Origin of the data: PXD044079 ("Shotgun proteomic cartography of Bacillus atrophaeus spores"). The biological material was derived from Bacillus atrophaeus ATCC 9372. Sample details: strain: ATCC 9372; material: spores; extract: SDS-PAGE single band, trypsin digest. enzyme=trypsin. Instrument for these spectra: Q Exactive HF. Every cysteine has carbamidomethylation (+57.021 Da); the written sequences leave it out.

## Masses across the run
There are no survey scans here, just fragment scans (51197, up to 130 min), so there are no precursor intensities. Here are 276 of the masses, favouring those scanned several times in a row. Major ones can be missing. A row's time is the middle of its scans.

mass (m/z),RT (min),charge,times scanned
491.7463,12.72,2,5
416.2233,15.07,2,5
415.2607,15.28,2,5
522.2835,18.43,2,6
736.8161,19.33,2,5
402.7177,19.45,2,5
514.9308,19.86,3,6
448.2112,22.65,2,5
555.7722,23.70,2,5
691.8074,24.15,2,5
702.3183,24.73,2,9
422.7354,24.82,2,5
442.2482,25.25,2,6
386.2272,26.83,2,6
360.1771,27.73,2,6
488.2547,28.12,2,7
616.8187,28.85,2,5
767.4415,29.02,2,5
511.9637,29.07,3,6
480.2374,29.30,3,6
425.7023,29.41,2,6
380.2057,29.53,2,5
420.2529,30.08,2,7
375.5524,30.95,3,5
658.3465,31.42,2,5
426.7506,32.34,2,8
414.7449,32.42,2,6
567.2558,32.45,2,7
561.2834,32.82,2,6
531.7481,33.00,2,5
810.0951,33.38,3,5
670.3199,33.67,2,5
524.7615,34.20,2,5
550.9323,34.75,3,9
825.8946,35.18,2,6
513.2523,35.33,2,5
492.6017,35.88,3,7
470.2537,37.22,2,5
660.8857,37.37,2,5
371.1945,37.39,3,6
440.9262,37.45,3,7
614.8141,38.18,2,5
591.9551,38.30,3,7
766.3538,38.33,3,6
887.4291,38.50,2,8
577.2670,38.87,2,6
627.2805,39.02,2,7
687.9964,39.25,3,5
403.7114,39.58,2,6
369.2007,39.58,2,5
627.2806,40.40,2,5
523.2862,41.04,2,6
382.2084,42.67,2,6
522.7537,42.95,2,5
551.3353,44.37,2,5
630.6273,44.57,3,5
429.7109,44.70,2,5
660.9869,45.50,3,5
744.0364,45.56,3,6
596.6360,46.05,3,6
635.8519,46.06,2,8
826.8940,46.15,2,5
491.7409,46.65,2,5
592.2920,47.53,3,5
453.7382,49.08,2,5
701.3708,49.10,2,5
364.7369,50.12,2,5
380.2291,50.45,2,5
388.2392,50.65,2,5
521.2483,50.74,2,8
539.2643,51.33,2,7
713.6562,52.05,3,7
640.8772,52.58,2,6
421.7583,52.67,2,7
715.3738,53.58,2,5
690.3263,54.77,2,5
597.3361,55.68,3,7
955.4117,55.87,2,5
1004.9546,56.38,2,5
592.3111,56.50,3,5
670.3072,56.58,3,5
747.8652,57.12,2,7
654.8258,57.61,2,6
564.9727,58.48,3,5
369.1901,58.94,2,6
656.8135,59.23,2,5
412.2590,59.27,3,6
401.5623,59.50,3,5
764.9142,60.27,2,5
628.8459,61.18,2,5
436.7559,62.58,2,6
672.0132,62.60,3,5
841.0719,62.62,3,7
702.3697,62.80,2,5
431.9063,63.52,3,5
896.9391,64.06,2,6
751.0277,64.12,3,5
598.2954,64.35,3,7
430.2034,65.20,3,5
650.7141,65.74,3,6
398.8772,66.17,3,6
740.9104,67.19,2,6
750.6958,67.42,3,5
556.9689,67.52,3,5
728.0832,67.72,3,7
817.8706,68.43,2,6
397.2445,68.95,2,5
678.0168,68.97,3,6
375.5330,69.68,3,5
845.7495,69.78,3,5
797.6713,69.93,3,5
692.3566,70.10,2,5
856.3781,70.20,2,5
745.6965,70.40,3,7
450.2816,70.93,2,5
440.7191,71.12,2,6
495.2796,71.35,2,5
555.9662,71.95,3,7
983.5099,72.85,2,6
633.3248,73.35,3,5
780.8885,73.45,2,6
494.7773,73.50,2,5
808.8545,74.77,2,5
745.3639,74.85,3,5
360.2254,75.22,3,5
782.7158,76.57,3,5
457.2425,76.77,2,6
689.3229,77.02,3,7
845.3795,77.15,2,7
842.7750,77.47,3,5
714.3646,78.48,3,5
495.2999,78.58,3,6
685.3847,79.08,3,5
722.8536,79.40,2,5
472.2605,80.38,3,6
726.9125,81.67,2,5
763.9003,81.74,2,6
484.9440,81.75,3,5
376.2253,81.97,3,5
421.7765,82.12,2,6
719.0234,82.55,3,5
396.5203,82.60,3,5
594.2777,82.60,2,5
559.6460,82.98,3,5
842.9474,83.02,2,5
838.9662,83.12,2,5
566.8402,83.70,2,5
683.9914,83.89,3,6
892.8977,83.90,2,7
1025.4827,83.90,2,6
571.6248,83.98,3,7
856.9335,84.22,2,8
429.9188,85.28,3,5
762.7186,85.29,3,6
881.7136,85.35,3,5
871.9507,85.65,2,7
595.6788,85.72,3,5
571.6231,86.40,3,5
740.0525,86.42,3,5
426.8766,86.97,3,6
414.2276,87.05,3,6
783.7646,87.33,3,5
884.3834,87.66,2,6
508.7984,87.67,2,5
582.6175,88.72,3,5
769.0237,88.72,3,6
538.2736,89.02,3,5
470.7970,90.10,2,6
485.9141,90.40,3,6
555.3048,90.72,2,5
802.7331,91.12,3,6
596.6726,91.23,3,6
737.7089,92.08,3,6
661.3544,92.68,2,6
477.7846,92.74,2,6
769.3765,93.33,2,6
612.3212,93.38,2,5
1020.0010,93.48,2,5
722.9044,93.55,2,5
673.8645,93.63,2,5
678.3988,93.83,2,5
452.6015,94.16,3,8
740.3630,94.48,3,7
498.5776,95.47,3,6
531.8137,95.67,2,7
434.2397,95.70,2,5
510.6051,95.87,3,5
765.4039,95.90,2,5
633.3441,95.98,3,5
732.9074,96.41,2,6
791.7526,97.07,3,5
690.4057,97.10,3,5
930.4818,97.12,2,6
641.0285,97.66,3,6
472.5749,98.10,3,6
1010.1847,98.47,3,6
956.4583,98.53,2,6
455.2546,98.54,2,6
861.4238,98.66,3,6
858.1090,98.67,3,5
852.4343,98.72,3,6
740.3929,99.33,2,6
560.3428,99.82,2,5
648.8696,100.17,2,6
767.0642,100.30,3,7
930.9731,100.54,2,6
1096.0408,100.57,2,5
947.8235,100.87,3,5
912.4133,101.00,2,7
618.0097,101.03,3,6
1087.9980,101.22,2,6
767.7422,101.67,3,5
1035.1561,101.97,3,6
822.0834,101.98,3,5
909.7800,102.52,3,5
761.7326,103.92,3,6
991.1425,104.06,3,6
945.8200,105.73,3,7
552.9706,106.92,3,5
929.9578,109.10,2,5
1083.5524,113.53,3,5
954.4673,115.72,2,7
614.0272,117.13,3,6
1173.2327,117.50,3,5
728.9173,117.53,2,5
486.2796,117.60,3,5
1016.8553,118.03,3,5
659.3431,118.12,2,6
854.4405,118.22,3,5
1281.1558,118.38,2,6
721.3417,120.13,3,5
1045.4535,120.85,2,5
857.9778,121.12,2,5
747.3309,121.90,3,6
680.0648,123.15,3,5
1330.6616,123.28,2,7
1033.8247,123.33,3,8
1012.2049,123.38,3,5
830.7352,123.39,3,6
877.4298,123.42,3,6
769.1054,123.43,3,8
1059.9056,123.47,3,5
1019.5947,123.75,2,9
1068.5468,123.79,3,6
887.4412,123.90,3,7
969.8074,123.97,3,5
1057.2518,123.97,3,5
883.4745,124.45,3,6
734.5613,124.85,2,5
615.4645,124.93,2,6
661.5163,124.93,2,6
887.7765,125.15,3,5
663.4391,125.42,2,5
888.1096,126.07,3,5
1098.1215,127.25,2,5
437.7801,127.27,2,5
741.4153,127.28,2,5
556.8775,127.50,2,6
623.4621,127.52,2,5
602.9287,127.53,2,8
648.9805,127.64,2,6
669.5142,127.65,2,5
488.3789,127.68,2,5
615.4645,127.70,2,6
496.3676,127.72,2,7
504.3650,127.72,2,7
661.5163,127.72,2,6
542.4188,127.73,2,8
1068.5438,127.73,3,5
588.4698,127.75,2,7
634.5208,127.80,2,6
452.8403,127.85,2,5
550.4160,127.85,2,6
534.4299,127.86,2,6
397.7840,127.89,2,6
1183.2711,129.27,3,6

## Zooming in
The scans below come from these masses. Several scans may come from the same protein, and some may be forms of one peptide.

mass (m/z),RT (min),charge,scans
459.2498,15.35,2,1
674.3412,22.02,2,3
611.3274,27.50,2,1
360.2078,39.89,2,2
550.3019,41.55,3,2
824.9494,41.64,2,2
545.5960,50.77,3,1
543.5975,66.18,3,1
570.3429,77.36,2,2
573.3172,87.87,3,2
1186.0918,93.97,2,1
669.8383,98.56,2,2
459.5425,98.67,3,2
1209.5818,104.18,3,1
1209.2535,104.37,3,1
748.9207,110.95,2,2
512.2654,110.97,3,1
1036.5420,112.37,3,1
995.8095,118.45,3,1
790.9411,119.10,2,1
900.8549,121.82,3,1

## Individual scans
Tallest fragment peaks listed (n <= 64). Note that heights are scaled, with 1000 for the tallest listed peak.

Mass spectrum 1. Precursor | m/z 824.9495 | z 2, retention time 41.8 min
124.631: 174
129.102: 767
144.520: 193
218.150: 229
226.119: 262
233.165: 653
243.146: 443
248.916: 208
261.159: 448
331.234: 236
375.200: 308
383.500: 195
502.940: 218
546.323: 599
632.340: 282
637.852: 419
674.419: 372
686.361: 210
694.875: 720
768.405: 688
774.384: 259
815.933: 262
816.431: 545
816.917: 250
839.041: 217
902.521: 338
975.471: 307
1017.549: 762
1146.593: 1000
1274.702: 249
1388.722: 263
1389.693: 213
Candidates: {"IFNKEDEVKSQLAK": "firm"}
From: Iron-siderophore ABC transporter (Binding lipoprotein) (BATR1942_20615, A0ABM5M4E2)
Explained peaks: 129.102 = y_1-H2O, 218.150 = y_2, 233.165 = a_2, 243.146 = b_2-H2O, 261.159 = b_2, 331.234 = y_3, 375.200 = b_3, 546.323 = y_5, 632.340 = b_5, 637.852 = y_11^2, 674.419 = y_6, 686.361 = y_12-NH3^2, 694.875 = y_12^2, 768.405 = y_13^2, 815.933 = parent-H2O^2, 816.431 = parent-NH3^2, 902.521 = y_8, 975.471 = b_8, 1017.549 = y_9, 1146.593 = y_10, 1274.702 = y_11, 1388.722 = y_12

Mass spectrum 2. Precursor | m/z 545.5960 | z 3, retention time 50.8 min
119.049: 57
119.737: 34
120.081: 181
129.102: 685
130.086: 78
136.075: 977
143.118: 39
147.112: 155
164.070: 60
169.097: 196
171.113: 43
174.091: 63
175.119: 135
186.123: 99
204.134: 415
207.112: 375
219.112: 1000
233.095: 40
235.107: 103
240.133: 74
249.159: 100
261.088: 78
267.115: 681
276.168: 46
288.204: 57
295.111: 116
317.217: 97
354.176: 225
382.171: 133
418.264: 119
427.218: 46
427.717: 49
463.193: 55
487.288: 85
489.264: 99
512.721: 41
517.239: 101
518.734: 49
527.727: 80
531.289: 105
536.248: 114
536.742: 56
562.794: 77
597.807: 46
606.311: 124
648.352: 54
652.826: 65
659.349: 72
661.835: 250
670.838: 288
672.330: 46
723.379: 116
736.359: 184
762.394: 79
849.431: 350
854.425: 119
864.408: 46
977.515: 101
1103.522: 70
Candidates: {"YMESFKSNTETIGK": "firm"}
From: Iron-siderophore ABC transporter (Binding lipoprotein) (BATR1942_20615, A0ABM5M4E2)
Explained peaks: 120.081 = imm. F, 129.102 = y_1-H2O, 130.086 = y_1-NH3, 136.075 = imm. Y, 143.118 = internal IG-CO, 147.112 = y_1, 171.113 = internal IG, 186.123 = y_2-H2O, 204.134 = y_2, 207.112 = internal SF-CO, 233.095 = internal ME-CO, 235.107 = internal SF, 261.088 = internal ME, 267.115 = a_2, 276.168 = internal FK, 295.111 = b_2, 317.217 = y_3, 418.264 = y_4, 489.264 = y_9^2, 562.794 = y_10^2, 597.807 = y_11-NH3^2, 606.311 = y_11^2, 648.352 = y_6, 661.835 = y_12-H2O^2, 670.838 = y_12^2, 736.359 = y_13^2, 762.394 = y_7, 849.431 = y_8, 977.515 = y_9
Another precursor seems to contribute: LYQKSEDIQNELR, 3+, precursor 545.95. Ions: 175.119 = y_1, 288.204 = y_2, 531.289 = y_4, 659.349 = y_5, 864.408 = b_7, 1103.522 = y_9

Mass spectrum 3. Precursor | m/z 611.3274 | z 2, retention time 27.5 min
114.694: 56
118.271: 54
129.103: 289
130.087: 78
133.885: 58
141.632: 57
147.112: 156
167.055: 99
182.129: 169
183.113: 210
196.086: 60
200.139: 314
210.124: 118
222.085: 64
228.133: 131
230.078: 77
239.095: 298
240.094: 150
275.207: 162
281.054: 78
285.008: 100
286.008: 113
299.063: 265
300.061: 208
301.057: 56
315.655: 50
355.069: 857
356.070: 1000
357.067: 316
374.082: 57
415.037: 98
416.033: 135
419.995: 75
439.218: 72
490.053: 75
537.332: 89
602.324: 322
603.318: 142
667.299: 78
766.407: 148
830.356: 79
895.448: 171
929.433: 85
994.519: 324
Candidates: {"QVVENDYVKK": "firm"}
From: Iron-siderophore ABC transporter (Binding lipoprotein) (BATR1942_20615, A0ABM5M4E2)
Explained peaks: 129.103 = y_1-H2O, 130.087 = y_1-NH3, 147.112 = y_1, 200.139 = a_2, 210.124 = b_2-H2O, 228.133 = b_2, 275.207 = y_2, 439.218 = b_4-NH3, 537.332 = y_4, 602.324 = parent-H2O^2, 667.299 = b_6-H2O, 766.407 = y_6, 830.356 = b_7-H2O, 895.448 = y_7, 929.433 = b_8-H2O, 994.519 = y_8

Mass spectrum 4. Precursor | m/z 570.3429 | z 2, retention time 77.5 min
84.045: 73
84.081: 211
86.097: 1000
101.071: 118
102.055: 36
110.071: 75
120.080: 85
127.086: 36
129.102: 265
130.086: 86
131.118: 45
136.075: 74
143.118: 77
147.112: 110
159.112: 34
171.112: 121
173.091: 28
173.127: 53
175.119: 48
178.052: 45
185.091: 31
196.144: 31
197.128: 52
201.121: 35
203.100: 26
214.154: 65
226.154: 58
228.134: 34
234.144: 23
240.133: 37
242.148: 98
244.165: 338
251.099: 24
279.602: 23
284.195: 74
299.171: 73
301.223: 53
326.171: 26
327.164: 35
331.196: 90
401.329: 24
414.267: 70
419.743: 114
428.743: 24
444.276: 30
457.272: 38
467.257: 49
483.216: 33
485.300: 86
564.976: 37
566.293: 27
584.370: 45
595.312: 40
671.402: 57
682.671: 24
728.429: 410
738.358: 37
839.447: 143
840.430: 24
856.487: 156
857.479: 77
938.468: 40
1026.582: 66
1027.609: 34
Candidates: {"LGLQGSVAGLPK": "firm"}
From: Iron-siderophore ABC transporter (Binding lipoprotein) (BATR1942_20615, A0ABM5M4E2)
Explained peaks: 84.045 = imm. Q-NH3, 84.081 = imm. K-NH3, 86.097 = imm. L/I, 101.071 = imm. Q, 129.102 = y_1-H2O, 130.086 = y_1-NH3, 143.118 = a_2, 147.112 = y_1, 171.112 = b_2, 214.154 = internal LQ-CO, 226.154 = y_2-H2O, 228.134 = internal VAG, 242.148 = internal LQ, 244.165 = y_2, 284.195 = b_3, 299.171 = internal GLQ, 414.267 = y_4, 419.743 = y_9-H2O^2, 428.743 = y_9^2, 485.300 = y_5, 584.370 = y_6, 671.402 = y_7, 728.429 = y_8, 839.447 = y_9-NH3, 856.487 = y_9, 1026.582 = y_11

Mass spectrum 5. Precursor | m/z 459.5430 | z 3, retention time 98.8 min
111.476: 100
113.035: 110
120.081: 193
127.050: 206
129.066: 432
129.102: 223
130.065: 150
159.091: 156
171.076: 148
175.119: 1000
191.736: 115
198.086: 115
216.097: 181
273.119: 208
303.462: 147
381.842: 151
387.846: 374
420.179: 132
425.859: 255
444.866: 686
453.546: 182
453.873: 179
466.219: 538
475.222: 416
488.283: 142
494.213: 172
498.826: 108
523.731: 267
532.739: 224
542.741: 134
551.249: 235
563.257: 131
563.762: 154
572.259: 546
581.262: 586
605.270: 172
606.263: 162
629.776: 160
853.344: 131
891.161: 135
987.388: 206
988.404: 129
Candidates: {"TNPDYLFVVDR with a calcium ion in place of two protons (+37.947 Da); the site is not settled": "good"}
From: Iron-siderophore ABC transporter (Binding lipoprotein) (BATR1942_20615, A0ABM5M4E2)
Explained peaks: 120.081 = imm. F, 175.119 = y_1, 198.086 = b_2-H2O, 216.097 = b_2, 273.119 = y_2-NH3, 387.846 = y_9^3, 425.859 = y_10^3, 488.283 = y_4, 523.731 = y_8-H2O^2, 532.739 = y_8^2, 572.259 = y_9-H2O^2, 581.262 = y_9^2, 629.776 = y_10-NH3^2, 988.404 = b_8

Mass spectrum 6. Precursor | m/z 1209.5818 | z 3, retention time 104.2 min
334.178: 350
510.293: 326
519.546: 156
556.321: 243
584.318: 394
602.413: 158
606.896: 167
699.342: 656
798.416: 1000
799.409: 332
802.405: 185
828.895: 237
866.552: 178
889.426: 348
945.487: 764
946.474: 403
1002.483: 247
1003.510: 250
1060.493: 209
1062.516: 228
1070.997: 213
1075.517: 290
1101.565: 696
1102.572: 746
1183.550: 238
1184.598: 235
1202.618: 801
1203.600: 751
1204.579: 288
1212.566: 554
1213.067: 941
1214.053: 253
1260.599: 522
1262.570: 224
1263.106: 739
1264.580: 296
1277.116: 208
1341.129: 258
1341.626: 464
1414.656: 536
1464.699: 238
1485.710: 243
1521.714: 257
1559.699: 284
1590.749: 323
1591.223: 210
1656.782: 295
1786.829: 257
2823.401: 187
Candidates: {"YGLIHDVFGVTPADQNIEASTHGQSVSYEYISK picked at isotope +1": "fair", "YGLIHDVFGVTPADQN(+0.98)IEASTHGQSVSYEYISK": "speculative"}
From: Iron-siderophore ABC transporter (Binding lipoprotein) (BATR1942_20615, A0ABM5M4E2)
Explained peaks under the best match: 334.178 = b_3, 510.293 = y_4, 556.321 = a_5, 584.318 = b_5, 699.342 = b_6, 798.416 = b_7, 802.405 = y_6, 828.895 = y_15^2, 889.426 = y_7, 945.487 = b_8, 1062.516 = y_19-NH3^2, 1070.997 = y_19^2, 1075.517 = y_9, 1101.565 = b_10, 1102.572 = b_10 13C, 1184.598 = b_11-H2O, 1202.618 = b_11, 1203.600 = y_10, 1212.566 = y_22^2, 1213.067 = y_22^2 13C, 1260.599 = y_11, 1263.106 = y_23^2, 1341.129 = y_25^2, 1341.626 = y_25^2 13C, 1414.656 = y_26^2, 1485.710 = b_14, 1521.714 = y_28^2, 1656.782 = y_15

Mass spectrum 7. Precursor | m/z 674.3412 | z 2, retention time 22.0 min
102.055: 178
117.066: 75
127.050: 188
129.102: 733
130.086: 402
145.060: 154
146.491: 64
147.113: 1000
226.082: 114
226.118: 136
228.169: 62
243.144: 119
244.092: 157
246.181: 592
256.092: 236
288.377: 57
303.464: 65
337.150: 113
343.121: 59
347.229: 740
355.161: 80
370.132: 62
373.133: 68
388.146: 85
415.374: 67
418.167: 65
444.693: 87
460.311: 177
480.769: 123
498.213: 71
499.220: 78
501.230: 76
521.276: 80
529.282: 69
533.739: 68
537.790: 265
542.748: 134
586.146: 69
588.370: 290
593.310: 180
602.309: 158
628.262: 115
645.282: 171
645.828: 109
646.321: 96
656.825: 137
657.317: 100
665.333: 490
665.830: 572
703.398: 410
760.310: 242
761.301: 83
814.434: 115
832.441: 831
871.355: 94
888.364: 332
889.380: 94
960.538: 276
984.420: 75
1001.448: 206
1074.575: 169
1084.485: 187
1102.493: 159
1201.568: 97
Candidates: {"GSENKEDQITVK": "firm"}
From: Iron-siderophore ABC transporter (Binding lipoprotein) (BATR1942_20615, A0ABM5M4E2)
Explained peaks: 102.055 = imm. E, 117.066 = a_2, 127.050 = b_2-H2O, 129.102 = y_1-H2O, 130.086 = y_1-NH3, 145.060 = b_2, 147.113 = y_1, 226.082 = internal EN-H2O, 228.169 = y_2-H2O, 243.144 = internal NK, 244.092 = internal EN, 246.181 = y_2, 256.092 = b_3-H2O, 347.229 = y_3, 370.132 = b_4-H2O, 373.133 = internal EDQ, 388.146 = b_4, 444.693 = b_8^2, 460.311 = y_4, 480.769 = y_8^2, 499.220 = b_5-NH3, 501.230 = b_9^2, 529.282 = y_9-NH3^2, 537.790 = y_9^2, 542.748 = b_10-H2O^2, 588.370 = y_5, 593.310 = y_10-H2O^2, 602.309 = y_10^2, 628.262 = b_6-NH3, 645.282 = b_6, 645.828 = y_11^2, 665.333 = parent-H2O^2, 665.830 = parent-NH3^2, 703.398 = y_6, 760.310 = b_7, 814.434 = y_7-H2O, 832.441 = y_7, 888.364 = b_8, 960.538 = y_8, 984.420 = b_9-NH3, 1001.448 = b_9, 1074.575 = y_9, 1084.485 = b_10-H2O, 1102.493 = b_10, 1201.568 = b_11

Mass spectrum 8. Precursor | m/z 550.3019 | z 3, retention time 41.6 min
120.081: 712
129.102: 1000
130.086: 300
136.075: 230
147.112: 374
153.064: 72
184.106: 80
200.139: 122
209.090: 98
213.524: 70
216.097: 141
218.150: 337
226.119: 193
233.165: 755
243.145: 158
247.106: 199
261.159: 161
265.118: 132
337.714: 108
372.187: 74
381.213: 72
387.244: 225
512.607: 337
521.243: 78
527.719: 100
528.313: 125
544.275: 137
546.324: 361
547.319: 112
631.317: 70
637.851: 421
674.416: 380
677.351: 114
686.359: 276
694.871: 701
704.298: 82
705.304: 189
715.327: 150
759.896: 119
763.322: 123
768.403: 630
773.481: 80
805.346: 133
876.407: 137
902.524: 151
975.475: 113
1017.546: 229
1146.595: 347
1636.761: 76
The same neutral mass as scan 1, in a different charge state and at about the same time. Recurring here: scan 1's y_5, y_6, y_8, y_9, y_10, y_11^2, y_12^2 and y_13^2.
Candidates: {"IFNKEDEVKSQLAK": "firm"}
From: Iron-siderophore ABC transporter (Binding lipoprotein) (BATR1942_20615, A0ABM5M4E2)
Explained peaks: 120.081 = imm. F, 129.102 = y_1-H2O, 130.086 = y_1-NH3, 147.112 = y_1, 200.139 = y_2-H2O, 216.097 = internal SQ, 218.150 = y_2, 233.165 = a_2, 243.145 = b_2-H2O, 261.159 = b_2, 337.714 = y_6^2, 372.187 = internal NKE, 387.244 = y_7^2, 512.607 = y_13^3, 528.313 = y_5-H2O, 546.324 = y_5, 637.851 = y_11^2, 674.416 = y_6, 686.359 = y_12-NH3^2, 694.871 = y_12^2, 759.896 = y_13-NH3^2, 768.403 = y_13^2, 773.481 = y_7, 876.407 = b_7, 902.524 = y_8, 975.475 = b_8, 1017.546 = y_9, 1146.595 = y_10

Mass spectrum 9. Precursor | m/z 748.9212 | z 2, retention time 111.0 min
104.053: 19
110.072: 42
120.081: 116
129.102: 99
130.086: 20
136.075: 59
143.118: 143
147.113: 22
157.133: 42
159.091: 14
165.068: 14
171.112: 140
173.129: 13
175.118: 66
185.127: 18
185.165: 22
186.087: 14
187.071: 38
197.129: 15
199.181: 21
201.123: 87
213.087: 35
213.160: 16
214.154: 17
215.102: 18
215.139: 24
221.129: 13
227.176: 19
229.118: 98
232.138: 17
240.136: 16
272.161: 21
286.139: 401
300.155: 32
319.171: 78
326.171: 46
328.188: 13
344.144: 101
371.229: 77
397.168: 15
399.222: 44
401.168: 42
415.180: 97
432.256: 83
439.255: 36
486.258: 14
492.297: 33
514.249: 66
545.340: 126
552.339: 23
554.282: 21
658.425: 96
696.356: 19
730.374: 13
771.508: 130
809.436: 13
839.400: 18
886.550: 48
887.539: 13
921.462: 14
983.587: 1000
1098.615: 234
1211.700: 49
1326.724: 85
Candidates: {"VADLDPDLIIISGR": "firm"}
From: Iron-siderophore ABC transporter (Binding lipoprotein) (BATR1942_20615, A0ABM5M4E2)
Explained peaks: 143.118 = a_2, 171.112 = b_2, 173.129 = internal IS-CO, 175.118 = y_1, 187.071 = internal AD, 199.181 = internal LI-CO, 201.123 = internal IS, 213.087 = internal DP, 227.176 = internal LI, 229.118 = internal DL, 232.138 = y_2, 286.139 = b_3, 300.155 = internal ADL, 319.171 = y_3, 326.171 = internal LDP, 344.144 = internal DLD, 371.229 = a_4, 399.222 = b_4, 415.180 = internal ADLD, 432.256 = y_4, 439.255 = internal PDLI, 486.258 = a_5, 492.297 = y_9^2, 514.249 = b_5, 545.340 = y_5, 552.339 = internal PDLII, 658.425 = y_6, 771.508 = y_7, 983.587 = y_9, 1098.615 = y_10, 1211.700 = y_11, 1326.724 = y_12

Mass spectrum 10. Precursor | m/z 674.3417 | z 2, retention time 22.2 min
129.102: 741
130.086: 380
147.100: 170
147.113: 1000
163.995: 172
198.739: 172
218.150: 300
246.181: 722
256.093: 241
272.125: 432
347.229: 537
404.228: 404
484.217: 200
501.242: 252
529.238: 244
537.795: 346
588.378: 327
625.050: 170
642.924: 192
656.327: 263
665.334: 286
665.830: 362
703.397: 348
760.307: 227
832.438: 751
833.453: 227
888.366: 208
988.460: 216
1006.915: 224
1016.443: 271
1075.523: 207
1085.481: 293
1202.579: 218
The same precursor as scan 7 and at about the same time. The peaks in common include scan 7's b_8, y_1, y_2, y_3, y_5, y_6, y_7 and y_9^2.
Candidates: {"GSENKEDQITVK": "firm"}
From: Iron-siderophore ABC transporter (Binding lipoprotein) (BATR1942_20615, A0ABM5M4E2)
Explained peaks: 129.102 = y_1-H2O, 130.086 = y_1-NH3, 147.113 = y_1, 246.181 = y_2, 256.093 = b_3-H2O, 347.229 = y_3, 537.795 = y_9^2, 588.378 = y_5, 665.334 = parent-H2O^2, 665.830 = parent-NH3^2, 703.397 = y_6, 760.307 = b_7, 832.438 = y_7, 888.366 = b_8, 1085.481 = b_10-NH3

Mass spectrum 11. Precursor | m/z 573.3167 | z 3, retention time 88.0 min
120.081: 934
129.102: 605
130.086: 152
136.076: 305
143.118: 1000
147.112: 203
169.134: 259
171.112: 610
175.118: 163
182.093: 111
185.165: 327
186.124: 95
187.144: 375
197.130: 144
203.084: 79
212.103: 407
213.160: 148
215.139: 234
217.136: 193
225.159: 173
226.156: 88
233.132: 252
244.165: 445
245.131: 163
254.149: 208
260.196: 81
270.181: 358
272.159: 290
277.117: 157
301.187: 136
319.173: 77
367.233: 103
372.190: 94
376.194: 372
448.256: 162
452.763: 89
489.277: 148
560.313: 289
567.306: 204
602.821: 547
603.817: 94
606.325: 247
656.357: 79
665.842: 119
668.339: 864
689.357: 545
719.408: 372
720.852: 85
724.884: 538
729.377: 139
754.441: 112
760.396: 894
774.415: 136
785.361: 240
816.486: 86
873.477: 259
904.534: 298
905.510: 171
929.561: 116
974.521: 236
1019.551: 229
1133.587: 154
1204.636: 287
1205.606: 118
Candidates: {"GLVIMANDGKISAFGPK": "firm"}
From: Iron-siderophore ABC transporter (Binding lipoprotein) (BATR1942_20615, A0ABM5M4E2)
Explained peaks: 120.081 = imm. F, 129.102 = y_1-H2O, 130.086 = y_1-NH3, 143.118 = a_2, 147.112 = y_1, 171.112 = b_2, 185.165 = internal LV-CO, 186.124 = internal GK, 203.084 = internal MA, 213.160 = internal LV, 217.136 = internal IM-CO, 226.156 = y_2-H2O, 244.165 = y_2, 245.131 = internal IM, 254.149 = internal ISA-H2O, 270.181 = b_3, 272.159 = internal ISA, 301.187 = y_3, 448.256 = y_4, 452.763 = y_9^2, 567.306 = y_11^2, 602.821 = y_12^2, 606.325 = y_6, 668.339 = y_13^2, 719.408 = y_7, 724.884 = y_14^2, 729.377 = b_15-NH3^2, 774.415 = y_15^2, 904.534 = y_9, 1019.551 = y_10, 1133.587 = y_11, 1204.636 = y_12

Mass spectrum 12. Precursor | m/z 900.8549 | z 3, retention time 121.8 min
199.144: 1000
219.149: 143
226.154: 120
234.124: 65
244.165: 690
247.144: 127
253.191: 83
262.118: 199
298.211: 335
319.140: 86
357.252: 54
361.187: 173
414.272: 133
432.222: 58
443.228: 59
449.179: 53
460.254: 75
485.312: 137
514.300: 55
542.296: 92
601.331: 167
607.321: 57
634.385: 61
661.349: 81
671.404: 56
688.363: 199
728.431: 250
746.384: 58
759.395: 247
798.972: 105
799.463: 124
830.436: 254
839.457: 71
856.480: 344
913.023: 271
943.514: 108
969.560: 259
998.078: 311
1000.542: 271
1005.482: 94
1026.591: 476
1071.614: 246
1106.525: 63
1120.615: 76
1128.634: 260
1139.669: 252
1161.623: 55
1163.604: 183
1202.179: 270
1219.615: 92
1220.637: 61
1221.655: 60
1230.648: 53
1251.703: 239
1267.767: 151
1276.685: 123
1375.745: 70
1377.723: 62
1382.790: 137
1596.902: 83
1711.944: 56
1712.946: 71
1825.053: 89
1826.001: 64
Compared with scan 4, this peptide measures about 1560.87 Da heavier. Recurring here: that scan's y_2, y_4, y_5, y_7, y_8, y_9 and y_11.
Candidates: {"VVVFNFGILDTLDKLGLQGSVAGLPK": "good"}
From: Iron-siderophore ABC transporter (Binding lipoprotein) (BATR1942_20615, A0ABM5M4E2)
Explained peaks: 199.144 = b_2, 219.149 = internal VF-CO, 226.154 = y_2-H2O, 234.124 = internal FN-CO, 244.165 = y_2, 247.144 = internal VF, 262.118 = internal FN, 298.211 = b_3, 319.140 = internal NFG, 357.252 = y_3, 361.187 = internal VFN, 414.272 = y_4, 432.222 = internal NFGI, 460.254 = internal VVFN, 485.312 = y_5, 542.296 = b_5-NH3, 634.385 = y_13^2, 671.404 = y_7, 728.431 = y_8, 746.384 = b_7-NH3, 798.972 = y_16^2, 839.457 = y_9-NH3, 856.480 = y_9, 913.023 = y_18^2, 969.560 = y_10, 998.078 = y_20^2, 1026.591 = y_11, 1071.614 = y_21^2, 1128.634 = y_22^2, 1139.669 = y_12, 1202.179 = y_23^2, 1251.703 = y_24^2, 1267.767 = y_13, 1382.790 = y_14, 1596.902 = y_16, 1711.944 = y_17, 1712.946 = y_17 13C, 1825.053 = y_18
Another precursor seems to contribute: SAKDAAGLLADAQLVIYGIAASPELSR, 3+, precursor 900.83. Ions: 601.331 = y_5, 688.363 = y_6, 759.395 = y_7, 830.436 = y_8, 943.514 = y_9, 1000.542 = y_10, 1163.604 = y_11, 1276.685 = y_12

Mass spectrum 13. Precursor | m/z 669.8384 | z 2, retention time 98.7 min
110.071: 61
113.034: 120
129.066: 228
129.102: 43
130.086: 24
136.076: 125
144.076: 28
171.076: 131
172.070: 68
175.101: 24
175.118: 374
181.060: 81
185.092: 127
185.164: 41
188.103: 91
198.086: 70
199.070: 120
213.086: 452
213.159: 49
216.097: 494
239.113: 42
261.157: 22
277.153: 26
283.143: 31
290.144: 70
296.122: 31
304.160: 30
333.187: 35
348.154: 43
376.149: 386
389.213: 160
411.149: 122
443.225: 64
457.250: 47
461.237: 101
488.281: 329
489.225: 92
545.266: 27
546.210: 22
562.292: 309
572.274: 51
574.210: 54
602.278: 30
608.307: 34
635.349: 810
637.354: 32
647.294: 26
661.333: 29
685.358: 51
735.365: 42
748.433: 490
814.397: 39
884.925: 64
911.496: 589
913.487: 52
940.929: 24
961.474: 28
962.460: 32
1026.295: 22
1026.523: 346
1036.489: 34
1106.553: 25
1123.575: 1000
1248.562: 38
Relative to scan 5, the neutral mass is about 37.94 Da lighter. The peaks in common include that scan's b_2, y_1 and y_4. Moved by the same mass, divided by the ion's charge: that scan's y_9^2 to 562.292.
Candidates: {"TNPDYLFVVDR": "firm"}
From: Iron-siderophore ABC transporter (Binding lipoprotein) (BATR1942_20615, A0ABM5M4E2)
Explained peaks: 136.076 = imm. Y, 175.118 = y_1, 185.092 = internal PD-CO, 188.103 = a_2, 198.086 = b_2-H2O, 199.070 = b_2-NH3, 213.086 = internal PD, 216.097 = b_2, 261.157 = internal LF, 277.153 = internal YL, 290.144 = y_2, 296.122 = b_3-NH3, 376.149 = internal PDY, 389.213 = y_3, 411.149 = b_4-NH3, 461.237 = internal FVVD, 488.281 = y_4, 562.292 = y_9^2, 574.210 = b_5-NH3, 635.349 = y_5, 735.365 = internal PDYLFV, 748.433 = y_6, 911.496 = y_7, 1026.523 = y_8, 1106.553 = y_9-NH3, 1123.575 = y_9

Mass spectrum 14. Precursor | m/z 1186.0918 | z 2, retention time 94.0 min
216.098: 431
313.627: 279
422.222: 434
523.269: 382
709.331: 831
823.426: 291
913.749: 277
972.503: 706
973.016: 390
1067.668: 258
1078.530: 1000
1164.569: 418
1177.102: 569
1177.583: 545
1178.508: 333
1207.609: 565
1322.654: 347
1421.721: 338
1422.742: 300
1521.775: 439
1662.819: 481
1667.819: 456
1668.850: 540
Relative to scan 13, the neutral mass is about 1032.51 Da heavier. Recurring here: that scan's b_2. Moved by the same mass, divided by the ion's charge: scan 13's y_1 to 1207.609 (y_12 here), y_2 to 1322.654 (y_13 here), y_3 to 1421.721 (y_14 here), y_9^2 to 1078.530 (y_20^2 here).
Candidates: {"TNPDYLFVVDRGTAIGETSSTK": "good"}
From: Iron-siderophore ABC transporter (Binding lipoprotein) (BATR1942_20615, A0ABM5M4E2)
Explained peaks: 216.098 = b_2, 422.222 = y_4, 523.269 = y_5, 709.331 = y_7, 823.426 = b_15-NH3^2, 972.503 = y_18^2, 1078.530 = y_20^2, 1164.569 = b_10, 1177.102 = parent-H2O^2, 1177.583 = parent-NH3^2, 1207.609 = y_12, 1322.654 = y_13, 1421.721 = y_14, 1662.819 = b_15, 1667.819 = y_16

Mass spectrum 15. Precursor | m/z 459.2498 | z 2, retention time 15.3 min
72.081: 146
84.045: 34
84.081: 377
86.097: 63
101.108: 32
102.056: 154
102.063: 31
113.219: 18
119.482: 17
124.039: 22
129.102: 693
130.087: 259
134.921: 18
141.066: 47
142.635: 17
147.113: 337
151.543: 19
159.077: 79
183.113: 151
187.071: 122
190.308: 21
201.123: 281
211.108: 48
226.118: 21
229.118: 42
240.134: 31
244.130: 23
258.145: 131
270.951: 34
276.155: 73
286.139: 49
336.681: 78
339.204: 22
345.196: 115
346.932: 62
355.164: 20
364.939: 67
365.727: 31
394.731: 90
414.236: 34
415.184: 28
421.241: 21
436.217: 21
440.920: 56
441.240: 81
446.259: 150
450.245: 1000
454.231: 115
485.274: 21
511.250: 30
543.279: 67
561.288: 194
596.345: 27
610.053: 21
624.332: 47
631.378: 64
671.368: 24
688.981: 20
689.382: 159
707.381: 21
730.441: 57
Candidates: {"EVKDGLEK": "firm"}
From: Iron-siderophore ABC transporter (Binding lipoprotein) (BATR1942_20615, A0ABM5M4E2)
Explained peaks: 72.081 = imm. V, 84.045 = imm. E-H2O, 84.081 = imm. K-NH3, 86.097 = imm. L/I, 101.108 = imm. K, 102.056 = a_1, 129.102 = y_1-H2O, 130.087 = y_1-NH3, 147.113 = y_1, 201.123 = a_2, 211.108 = b_2-H2O, 229.118 = b_2, 244.130 = internal KD, 258.145 = y_2-H2O, 276.155 = y_2, 336.681 = y_6-NH3^2, 339.204 = b_3-H2O, 345.196 = y_6^2, 394.731 = y_7^2, 414.236 = internal KDGL, 446.259 = y_4, 450.245 = parent-H2O^2, 454.231 = b_4-H2O, 511.250 = b_5-H2O, 543.279 = y_5-H2O, 561.288 = y_5, 624.332 = b_6-H2O, 671.368 = y_6-H2O, 689.382 = y_6
Another precursor seems to contribute: GEVENKLK, 2+, precursor 458.76. Ions: 187.071 = b_2, 286.139 = b_3, 415.184 = b_4, 631.378 = y_5, 730.441 = y_6

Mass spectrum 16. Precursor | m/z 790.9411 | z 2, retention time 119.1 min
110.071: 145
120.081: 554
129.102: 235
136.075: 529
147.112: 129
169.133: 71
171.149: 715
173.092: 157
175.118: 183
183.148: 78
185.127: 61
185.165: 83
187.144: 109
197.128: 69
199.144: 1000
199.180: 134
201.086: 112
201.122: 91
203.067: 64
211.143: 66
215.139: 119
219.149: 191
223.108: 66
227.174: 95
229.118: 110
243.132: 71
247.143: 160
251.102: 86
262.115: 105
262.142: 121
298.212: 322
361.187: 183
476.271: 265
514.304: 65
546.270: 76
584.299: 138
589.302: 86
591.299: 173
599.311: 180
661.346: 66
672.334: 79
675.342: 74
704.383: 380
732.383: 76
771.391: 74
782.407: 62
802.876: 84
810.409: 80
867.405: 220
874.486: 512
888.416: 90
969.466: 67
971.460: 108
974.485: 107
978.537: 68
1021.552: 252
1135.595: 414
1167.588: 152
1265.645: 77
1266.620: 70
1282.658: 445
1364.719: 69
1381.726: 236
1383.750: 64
Candidates: {"VVVFNFGILDTLDK picked at isotope +1": "firm"}
From: Iron-siderophore ABC transporter (Binding lipoprotein) (BATR1942_20615, A0ABM5M4E2)
Explained peaks: 120.081 = imm. F, 129.102 = y_1-H2O, 147.112 = y_1, 171.149 = a_2, 187.144 = internal TL-CO, 197.128 = internal TL-H2O, 199.144 = b_2, 199.180 = internal IL-CO, 201.122 = internal LD-CO, 215.139 = internal TL, 219.149 = internal VF-CO, 227.174 = internal IL, 229.118 = internal LD, 247.143 = internal VF, 262.142 = y_2, 298.212 = b_3, 361.187 = internal VFN, 476.271 = y_4, 591.299 = y_5, 704.383 = y_6, 732.383 = y_13-NH3^2, 874.486 = y_8, 1021.552 = y_9, 1135.595 = y_10, 1265.645 = y_11-NH3, 1282.658 = y_11, 1364.719 = y_12-NH3, 1381.726 = y_12

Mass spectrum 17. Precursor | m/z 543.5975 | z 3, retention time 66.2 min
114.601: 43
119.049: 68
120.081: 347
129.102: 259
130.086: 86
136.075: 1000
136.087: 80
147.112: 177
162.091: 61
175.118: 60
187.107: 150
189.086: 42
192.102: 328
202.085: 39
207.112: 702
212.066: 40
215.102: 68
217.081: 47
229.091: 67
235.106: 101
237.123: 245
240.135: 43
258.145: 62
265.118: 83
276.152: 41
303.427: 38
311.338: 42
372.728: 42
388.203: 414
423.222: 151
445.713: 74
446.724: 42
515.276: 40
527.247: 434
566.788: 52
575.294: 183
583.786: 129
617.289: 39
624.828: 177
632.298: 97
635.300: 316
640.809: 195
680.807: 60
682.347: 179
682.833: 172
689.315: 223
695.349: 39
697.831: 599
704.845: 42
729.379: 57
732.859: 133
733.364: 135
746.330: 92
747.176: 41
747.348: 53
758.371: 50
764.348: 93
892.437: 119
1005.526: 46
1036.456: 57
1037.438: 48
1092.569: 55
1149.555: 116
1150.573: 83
Candidates: {"YTDVGSLKEPDFEK picked at isotope +1": "good"}
From: Iron-siderophore ABC transporter (Binding lipoprotein) (BATR1942_20615, A0ABM5M4E2)
Explained peaks: 120.081 = imm. F, 129.102 = y_1-H2O, 130.086 = y_1-NH3, 136.075 = imm. Y, 147.112 = y_1, 187.107 = internal DV-CO, 189.086 = internal TD-CO, 215.102 = internal DV, 217.081 = internal TD, 237.123 = a_2, 258.145 = y_2-H2O, 265.118 = b_2, 276.152 = y_2, 423.222 = y_3, 446.724 = y_7^2, 566.788 = y_10-NH3^2, 575.294 = y_10^2, 617.289 = y_5-H2O, 624.828 = y_11^2, 635.300 = y_5, 682.347 = y_12^2, 732.859 = y_13^2, 733.364 = y_13^2 13C, 746.330 = y_6-H2O, 764.348 = y_6, 892.437 = y_7, 1005.526 = y_8, 1092.569 = y_9

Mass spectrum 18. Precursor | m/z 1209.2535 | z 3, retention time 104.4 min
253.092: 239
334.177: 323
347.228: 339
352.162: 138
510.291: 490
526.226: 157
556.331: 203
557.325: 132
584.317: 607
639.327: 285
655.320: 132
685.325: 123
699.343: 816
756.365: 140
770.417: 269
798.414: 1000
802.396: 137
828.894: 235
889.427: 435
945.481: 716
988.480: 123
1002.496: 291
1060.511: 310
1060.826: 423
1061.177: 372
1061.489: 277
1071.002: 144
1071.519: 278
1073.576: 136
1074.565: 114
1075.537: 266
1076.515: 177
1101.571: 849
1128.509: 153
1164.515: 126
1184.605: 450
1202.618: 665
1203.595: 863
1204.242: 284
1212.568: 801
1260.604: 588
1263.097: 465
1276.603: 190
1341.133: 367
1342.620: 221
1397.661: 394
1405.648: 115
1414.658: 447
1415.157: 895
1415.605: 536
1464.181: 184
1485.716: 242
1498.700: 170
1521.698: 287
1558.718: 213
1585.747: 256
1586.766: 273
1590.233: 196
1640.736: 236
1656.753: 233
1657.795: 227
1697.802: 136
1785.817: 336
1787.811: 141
Candidates: {"YGLIHDVFGVTPADQNIEASTHGQSVSYEYISK": "firm"}
From: Iron-siderophore ABC transporter (Binding lipoprotein) (BATR1942_20615, A0ABM5M4E2)
Explained peaks: 253.092 = internal HD, 334.177 = b_3, 347.228 = y_3, 352.162 = internal HDV, 510.291 = y_4, 526.226 = internal PADQN, 584.317 = b_5, 639.327 = y_5, 699.343 = b_6, 770.417 = a_7, 798.414 = b_7, 802.396 = y_6, 828.894 = y_15^2, 889.427 = y_7, 945.481 = b_8, 988.480 = y_8, 1002.496 = b_9, 1071.002 = y_19^2, 1073.576 = a_10, 1075.537 = y_9, 1101.571 = b_10, 1128.509 = y_20^2, 1184.605 = b_11-H2O, 1202.618 = b_11, 1203.595 = y_10, 1212.568 = y_22^2, 1260.604 = y_11, 1263.097 = y_23^2, 1341.133 = y_25^2, 1397.661 = y_12, 1405.648 = y_26-H2O^2, 1414.658 = y_26^2, 1415.157 = y_26^2 13C, 1464.181 = y_27^2, 1485.716 = b_14, 1498.700 = y_13, 1521.698 = y_28^2, 1558.718 = b_29^2, 1585.747 = y_14, 1590.233 = y_29^2, 1656.753 = y_15, 1785.817 = y_16

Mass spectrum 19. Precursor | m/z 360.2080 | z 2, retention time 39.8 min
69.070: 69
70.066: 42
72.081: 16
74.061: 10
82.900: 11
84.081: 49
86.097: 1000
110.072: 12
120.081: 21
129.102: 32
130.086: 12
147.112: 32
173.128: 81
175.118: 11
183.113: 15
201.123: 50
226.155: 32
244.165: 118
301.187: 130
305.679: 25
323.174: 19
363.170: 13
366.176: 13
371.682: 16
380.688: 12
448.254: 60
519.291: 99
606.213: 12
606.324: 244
Against scan 11, the neutral mass is about 998.53 Da lighter. The peaks in common include that scan's y_1, y_2, y_3, y_4 and y_6.
Candidates: {"ISAFGPK": "firm"}
From: Iron-siderophore ABC transporter (Binding lipoprotein) (BATR1942_20615, A0ABM5M4E2)
Explained peaks: 70.066 = imm. P, 84.081 = imm. K-NH3, 86.097 = imm. L/I, 120.081 = imm. F, 129.102 = y_1-H2O, 130.086 = y_1-NH3, 147.112 = y_1, 173.128 = a_2, 183.113 = b_2-H2O, 201.123 = b_2, 226.155 = y_2-H2O, 244.165 = y_2, 301.187 = y_3, 448.254 = y_4, 519.291 = y_5, 606.324 = y_6

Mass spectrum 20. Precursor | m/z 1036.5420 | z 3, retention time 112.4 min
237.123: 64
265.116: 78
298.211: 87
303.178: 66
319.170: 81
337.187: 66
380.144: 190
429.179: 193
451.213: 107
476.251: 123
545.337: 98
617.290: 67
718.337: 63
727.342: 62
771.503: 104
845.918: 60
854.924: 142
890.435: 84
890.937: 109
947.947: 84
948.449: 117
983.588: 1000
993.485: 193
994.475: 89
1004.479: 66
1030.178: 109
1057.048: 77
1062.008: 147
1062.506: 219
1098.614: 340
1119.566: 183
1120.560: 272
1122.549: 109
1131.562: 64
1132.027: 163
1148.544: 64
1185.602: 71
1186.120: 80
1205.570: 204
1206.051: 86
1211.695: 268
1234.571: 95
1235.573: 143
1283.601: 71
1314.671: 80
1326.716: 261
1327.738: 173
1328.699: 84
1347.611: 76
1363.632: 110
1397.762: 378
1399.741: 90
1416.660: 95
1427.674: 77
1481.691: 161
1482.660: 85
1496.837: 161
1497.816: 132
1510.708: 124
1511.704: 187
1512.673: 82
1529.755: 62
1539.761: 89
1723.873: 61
Candidates: {"YTDVGSLKEPDFEKVADLDPDLIIISGR picked at isotope +2": "firm"}
From: Iron-siderophore ABC transporter (Binding lipoprotein) (BATR1942_20615, A0ABM5M4E2)
Explained peaks: 237.123 = a_2, 265.116 = b_2, 319.170 = y_3, 380.144 = b_3, 545.337 = y_5, 617.290 = internal PDFEK, 718.337 = b_7-H2O, 771.503 = y_7, 845.918 = b_15-H2O^2, 854.924 = b_15^2, 890.435 = b_16^2, 890.937 = b_16^2 13C, 947.947 = b_17^2, 948.449 = b_17^2 13C, 983.588 = y_9, 993.485 = b_9, 1004.479 = b_18^2, 1030.178 = parent-NH3^3, 1057.048 = y_19^2, 1062.008 = b_19^2, 1062.506 = b_19^2 13C, 1098.614 = y_10, 1205.570 = b_11, 1211.695 = y_11, 1326.716 = y_12, 1397.762 = y_13, 1481.691 = b_13, 1496.837 = y_14

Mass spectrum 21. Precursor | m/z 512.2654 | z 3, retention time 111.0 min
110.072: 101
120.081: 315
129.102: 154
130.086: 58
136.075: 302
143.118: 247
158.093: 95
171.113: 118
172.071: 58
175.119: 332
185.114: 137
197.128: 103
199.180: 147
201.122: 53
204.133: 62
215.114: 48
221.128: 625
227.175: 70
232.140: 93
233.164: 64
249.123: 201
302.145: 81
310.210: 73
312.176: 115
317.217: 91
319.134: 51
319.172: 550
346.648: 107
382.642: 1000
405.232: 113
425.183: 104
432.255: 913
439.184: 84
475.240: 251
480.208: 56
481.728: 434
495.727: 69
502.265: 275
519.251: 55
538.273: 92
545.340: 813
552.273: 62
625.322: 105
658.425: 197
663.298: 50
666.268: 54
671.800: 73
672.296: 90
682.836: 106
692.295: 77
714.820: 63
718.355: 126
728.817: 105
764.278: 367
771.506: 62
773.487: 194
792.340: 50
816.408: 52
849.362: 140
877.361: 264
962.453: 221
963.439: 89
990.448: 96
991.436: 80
Compared with scan 9, this peptide measures about 37.95 Da heavier. Recurring here: scan 9's b_2, y_1, y_2, y_3, y_4, y_5, y_6 and y_7.
Candidates: {"VADLDPDLIIISGR and a calcium ion in place of two protons (+37.947 Da), position not fixed by the fragments": "good"}
From: Iron-siderophore ABC transporter (Binding lipoprotein) (BATR1942_20615, A0ABM5M4E2)
Explained peaks: 143.118 = a_2, 158.093 = y_1-NH3, 171.113 = b_2, 175.119 = y_1, 199.180 = internal LI-CO, 201.122 = internal IS, 215.114 = y_2-NH3, 227.175 = internal LI, 232.140 = y_2, 302.145 = y_3-NH3, 319.172 = y_3, 432.255 = y_4, 545.340 = y_5, 625.322 = y_11^2, 658.425 = y_6, 682.836 = y_12^2, 718.355 = y_13^2, 764.278 = b_7, 771.506 = y_7, 849.362 = a_8, 877.361 = b_8, 962.453 = a_9, 990.448 = b_9

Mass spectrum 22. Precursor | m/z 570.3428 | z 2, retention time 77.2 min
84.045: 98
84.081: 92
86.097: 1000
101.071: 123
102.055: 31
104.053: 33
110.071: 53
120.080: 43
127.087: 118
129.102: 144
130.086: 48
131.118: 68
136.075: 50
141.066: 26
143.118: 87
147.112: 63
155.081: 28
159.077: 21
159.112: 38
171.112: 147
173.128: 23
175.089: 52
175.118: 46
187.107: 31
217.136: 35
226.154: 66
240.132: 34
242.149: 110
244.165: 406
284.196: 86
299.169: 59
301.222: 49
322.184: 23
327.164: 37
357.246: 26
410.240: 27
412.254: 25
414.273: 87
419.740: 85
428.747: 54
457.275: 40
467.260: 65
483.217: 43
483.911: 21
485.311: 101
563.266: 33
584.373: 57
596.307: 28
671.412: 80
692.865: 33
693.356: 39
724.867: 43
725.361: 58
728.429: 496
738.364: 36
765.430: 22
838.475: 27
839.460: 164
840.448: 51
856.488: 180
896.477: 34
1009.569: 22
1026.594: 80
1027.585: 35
The same precursor as scan 4 and at about the same time. The peaks in common include that scan's y_4, y_5, y_6, y_7, y_8, y_9, y_9^2 and y_11.
Candidates: {"LGLQGSVAGLPK": "firm"}
From: Iron-siderophore ABC transporter (Binding lipoprotein) (BATR1942_20615, A0ABM5M4E2)
Explained peaks: 84.045 = imm. Q-NH3, 84.081 = imm. K-NH3, 86.097 = imm. L/I, 101.071 = imm. Q, 129.102 = y_1-H2O, 130.086 = y_1-NH3, 143.118 = a_2, 147.112 = y_1, 159.112 = internal SV-CO, 171.112 = b_2, 187.107 = internal SV, 226.154 = y_2-H2O, 242.149 = internal LQ, 244.165 = y_2, 284.196 = b_3, 299.169 = internal GLQ, 357.246 = y_3, 412.254 = b_4, 414.273 = y_4, 419.740 = y_9-H2O^2, 428.747 = y_9^2, 485.311 = y_5, 584.373 = y_6, 671.412 = y_7, 728.429 = y_8, 765.430 = b_9-H2O, 838.475 = y_9-H2O, 839.460 = y_9-NH3, 856.488 = y_9, 1009.569 = y_11-NH3, 1026.594 = y_11

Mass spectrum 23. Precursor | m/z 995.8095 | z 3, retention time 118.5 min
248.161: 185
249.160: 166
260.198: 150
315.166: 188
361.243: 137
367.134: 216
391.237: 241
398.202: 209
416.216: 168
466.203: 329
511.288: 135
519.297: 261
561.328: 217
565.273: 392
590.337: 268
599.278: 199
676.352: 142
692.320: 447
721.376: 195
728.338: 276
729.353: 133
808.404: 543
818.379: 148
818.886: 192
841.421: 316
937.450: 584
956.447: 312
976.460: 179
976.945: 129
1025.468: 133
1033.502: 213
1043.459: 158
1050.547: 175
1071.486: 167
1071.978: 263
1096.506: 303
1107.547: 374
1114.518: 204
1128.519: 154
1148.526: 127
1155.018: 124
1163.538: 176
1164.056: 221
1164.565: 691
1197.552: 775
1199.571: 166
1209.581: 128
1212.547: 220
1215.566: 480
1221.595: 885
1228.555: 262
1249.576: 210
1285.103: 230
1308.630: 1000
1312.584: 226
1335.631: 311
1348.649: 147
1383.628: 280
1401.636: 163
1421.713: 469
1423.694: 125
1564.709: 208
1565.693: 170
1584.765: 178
Candidates: {"NDHVVYLDSATWYLSGGGLESMAQMIK": "firm"}
From: Iron-siderophore ABC transporter (Binding lipoprotein) (BATR1942_20615, A0ABM5M4E2)
Explained peaks: 260.198 = y_2, 315.166 = internal LSGG, 367.134 = b_3, 391.237 = y_3, 466.203 = b_4, 519.297 = y_4, 565.273 = b_5, 590.337 = y_5, 599.278 = b_11-H2O^2, 692.320 = b_12-H2O^2, 721.376 = y_6, 728.338 = b_6, 808.404 = y_7, 841.421 = b_7, 937.450 = y_8, 956.447 = b_8, 1025.468 = b_9-H2O, 1033.502 = y_9-NH3, 1050.547 = y_9, 1096.506 = b_10-H2O, 1107.547 = y_10, 1114.518 = b_10, 1164.565 = y_11, 1197.552 = b_11-H2O, 1215.566 = b_11, 1221.595 = y_12, 1308.630 = y_13, 1383.628 = b_12-H2O, 1401.636 = b_12, 1421.713 = y_14, 1564.709 = b_13, 1584.765 = y_15

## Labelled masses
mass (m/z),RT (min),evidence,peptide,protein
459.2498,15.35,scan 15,EVKDGLEK,Iron-siderophore ABC transporter (Binding lipoprotein) (A0ABM5M4E2)
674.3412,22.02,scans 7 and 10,GSENKEDQITVK,Iron-siderophore ABC transporter (Binding lipoprotein) (A0ABM5M4E2)
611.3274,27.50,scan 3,QVVENDYVKK,Iron-siderophore ABC transporter (Binding lipoprotein) (A0ABM5M4E2)
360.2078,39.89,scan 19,ISAFGPK,Iron-siderophore ABC transporter (Binding lipoprotein) (A0ABM5M4E2)
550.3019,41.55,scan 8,IFNKEDEVKSQLAK,Iron-siderophore ABC transporter (Binding lipoprotein) (A0ABM5M4E2)
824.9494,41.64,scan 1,IFNKEDEVKSQLAK,Iron-siderophore ABC transporter (Binding lipoprotein) (A0ABM5M4E2)
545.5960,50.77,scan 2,YMESFKSNTETIGK,Iron-siderophore ABC transporter (Binding lipoprotein) (A0ABM5M4E2)
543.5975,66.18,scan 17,YTDVGSLKEPDFEK picked at isotope +1,Iron-siderophore ABC transporter (Binding lipoprotein) (A0ABM5M4E2)
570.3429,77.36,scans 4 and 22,LGLQGSVAGLPK,Iron-siderophore ABC transporter (Binding lipoprotein) (A0ABM5M4E2)
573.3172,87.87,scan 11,GLVIMANDGKISAFGPK,Iron-siderophore ABC transporter (Binding lipoprotein) (A0ABM5M4E2)
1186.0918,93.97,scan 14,TNPDYLFVVDRGTAIGETSSTK,Iron-siderophore ABC transporter (Binding lipoprotein) (A0ABM5M4E2)
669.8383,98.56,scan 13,TNPDYLFVVDR,Iron-siderophore ABC transporter (Binding lipoprotein) (A0ABM5M4E2)
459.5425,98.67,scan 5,TNPDYLFVVDR with a calcium ion in place of two protons (+37.947 Da); the site is not settled,Iron-siderophore ABC transporter (Binding lipoprotein) (A0ABM5M4E2)
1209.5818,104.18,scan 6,YGLIHDVFGVTPADQNIEASTHGQSVSYEYISK picked at isotope +1 (modification uncertain),Iron-siderophore ABC transporter (Binding lipoprotein) (A0ABM5M4E2)
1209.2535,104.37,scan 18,YGLIHDVFGVTPADQNIEASTHGQSVSYEYISK,Iron-siderophore ABC transporter (Binding lipoprotein) (A0ABM5M4E2)
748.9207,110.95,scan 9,VADLDPDLIIISGR,Iron-siderophore ABC transporter (Binding lipoprotein) (A0ABM5M4E2)
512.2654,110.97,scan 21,VADLDPDLIIISGR + a calcium ion in place of two protons (+37.947 Da) (site open),Iron-siderophore ABC transporter (Binding lipoprotein) (A0ABM5M4E2)
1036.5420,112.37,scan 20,YTDVGSLKEPDFEKVADLDPDLIIISGR picked at isotope +2,Iron-siderophore ABC transporter (Binding lipoprotein) (A0ABM5M4E2)
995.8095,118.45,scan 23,NDHVVYLDSATWYLSGGGLESMAQMIK,Iron-siderophore ABC transporter (Binding lipoprotein) (A0ABM5M4E2)
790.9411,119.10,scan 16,VVVFNFGILDTLDK picked at isotope +1,Iron-siderophore ABC transporter (Binding lipoprotein) (A0ABM5M4E2)
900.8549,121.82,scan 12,VVVFNFGILDTLDKLGLQGSVAGLPK,Iron-siderophore ABC transporter (Binding lipoprotein) (A0ABM5M4E2)

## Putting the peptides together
- Scans 1, 2, 3, 4, 5, 6, 7, 8, 9, 10, 11, 12, 13, 14, 15, 16, 17, 18, 19, 20, 21, 22 and 23: 17 peptides of Iron-siderophore ABC transporter (Binding lipoprotein) (BATR1942_20615, A0ABM5M4E2). These scans cover residues 29-40, 57-82, 97-124, 148-175, 194-210, 213-277 and 283-317 of its 317 residues.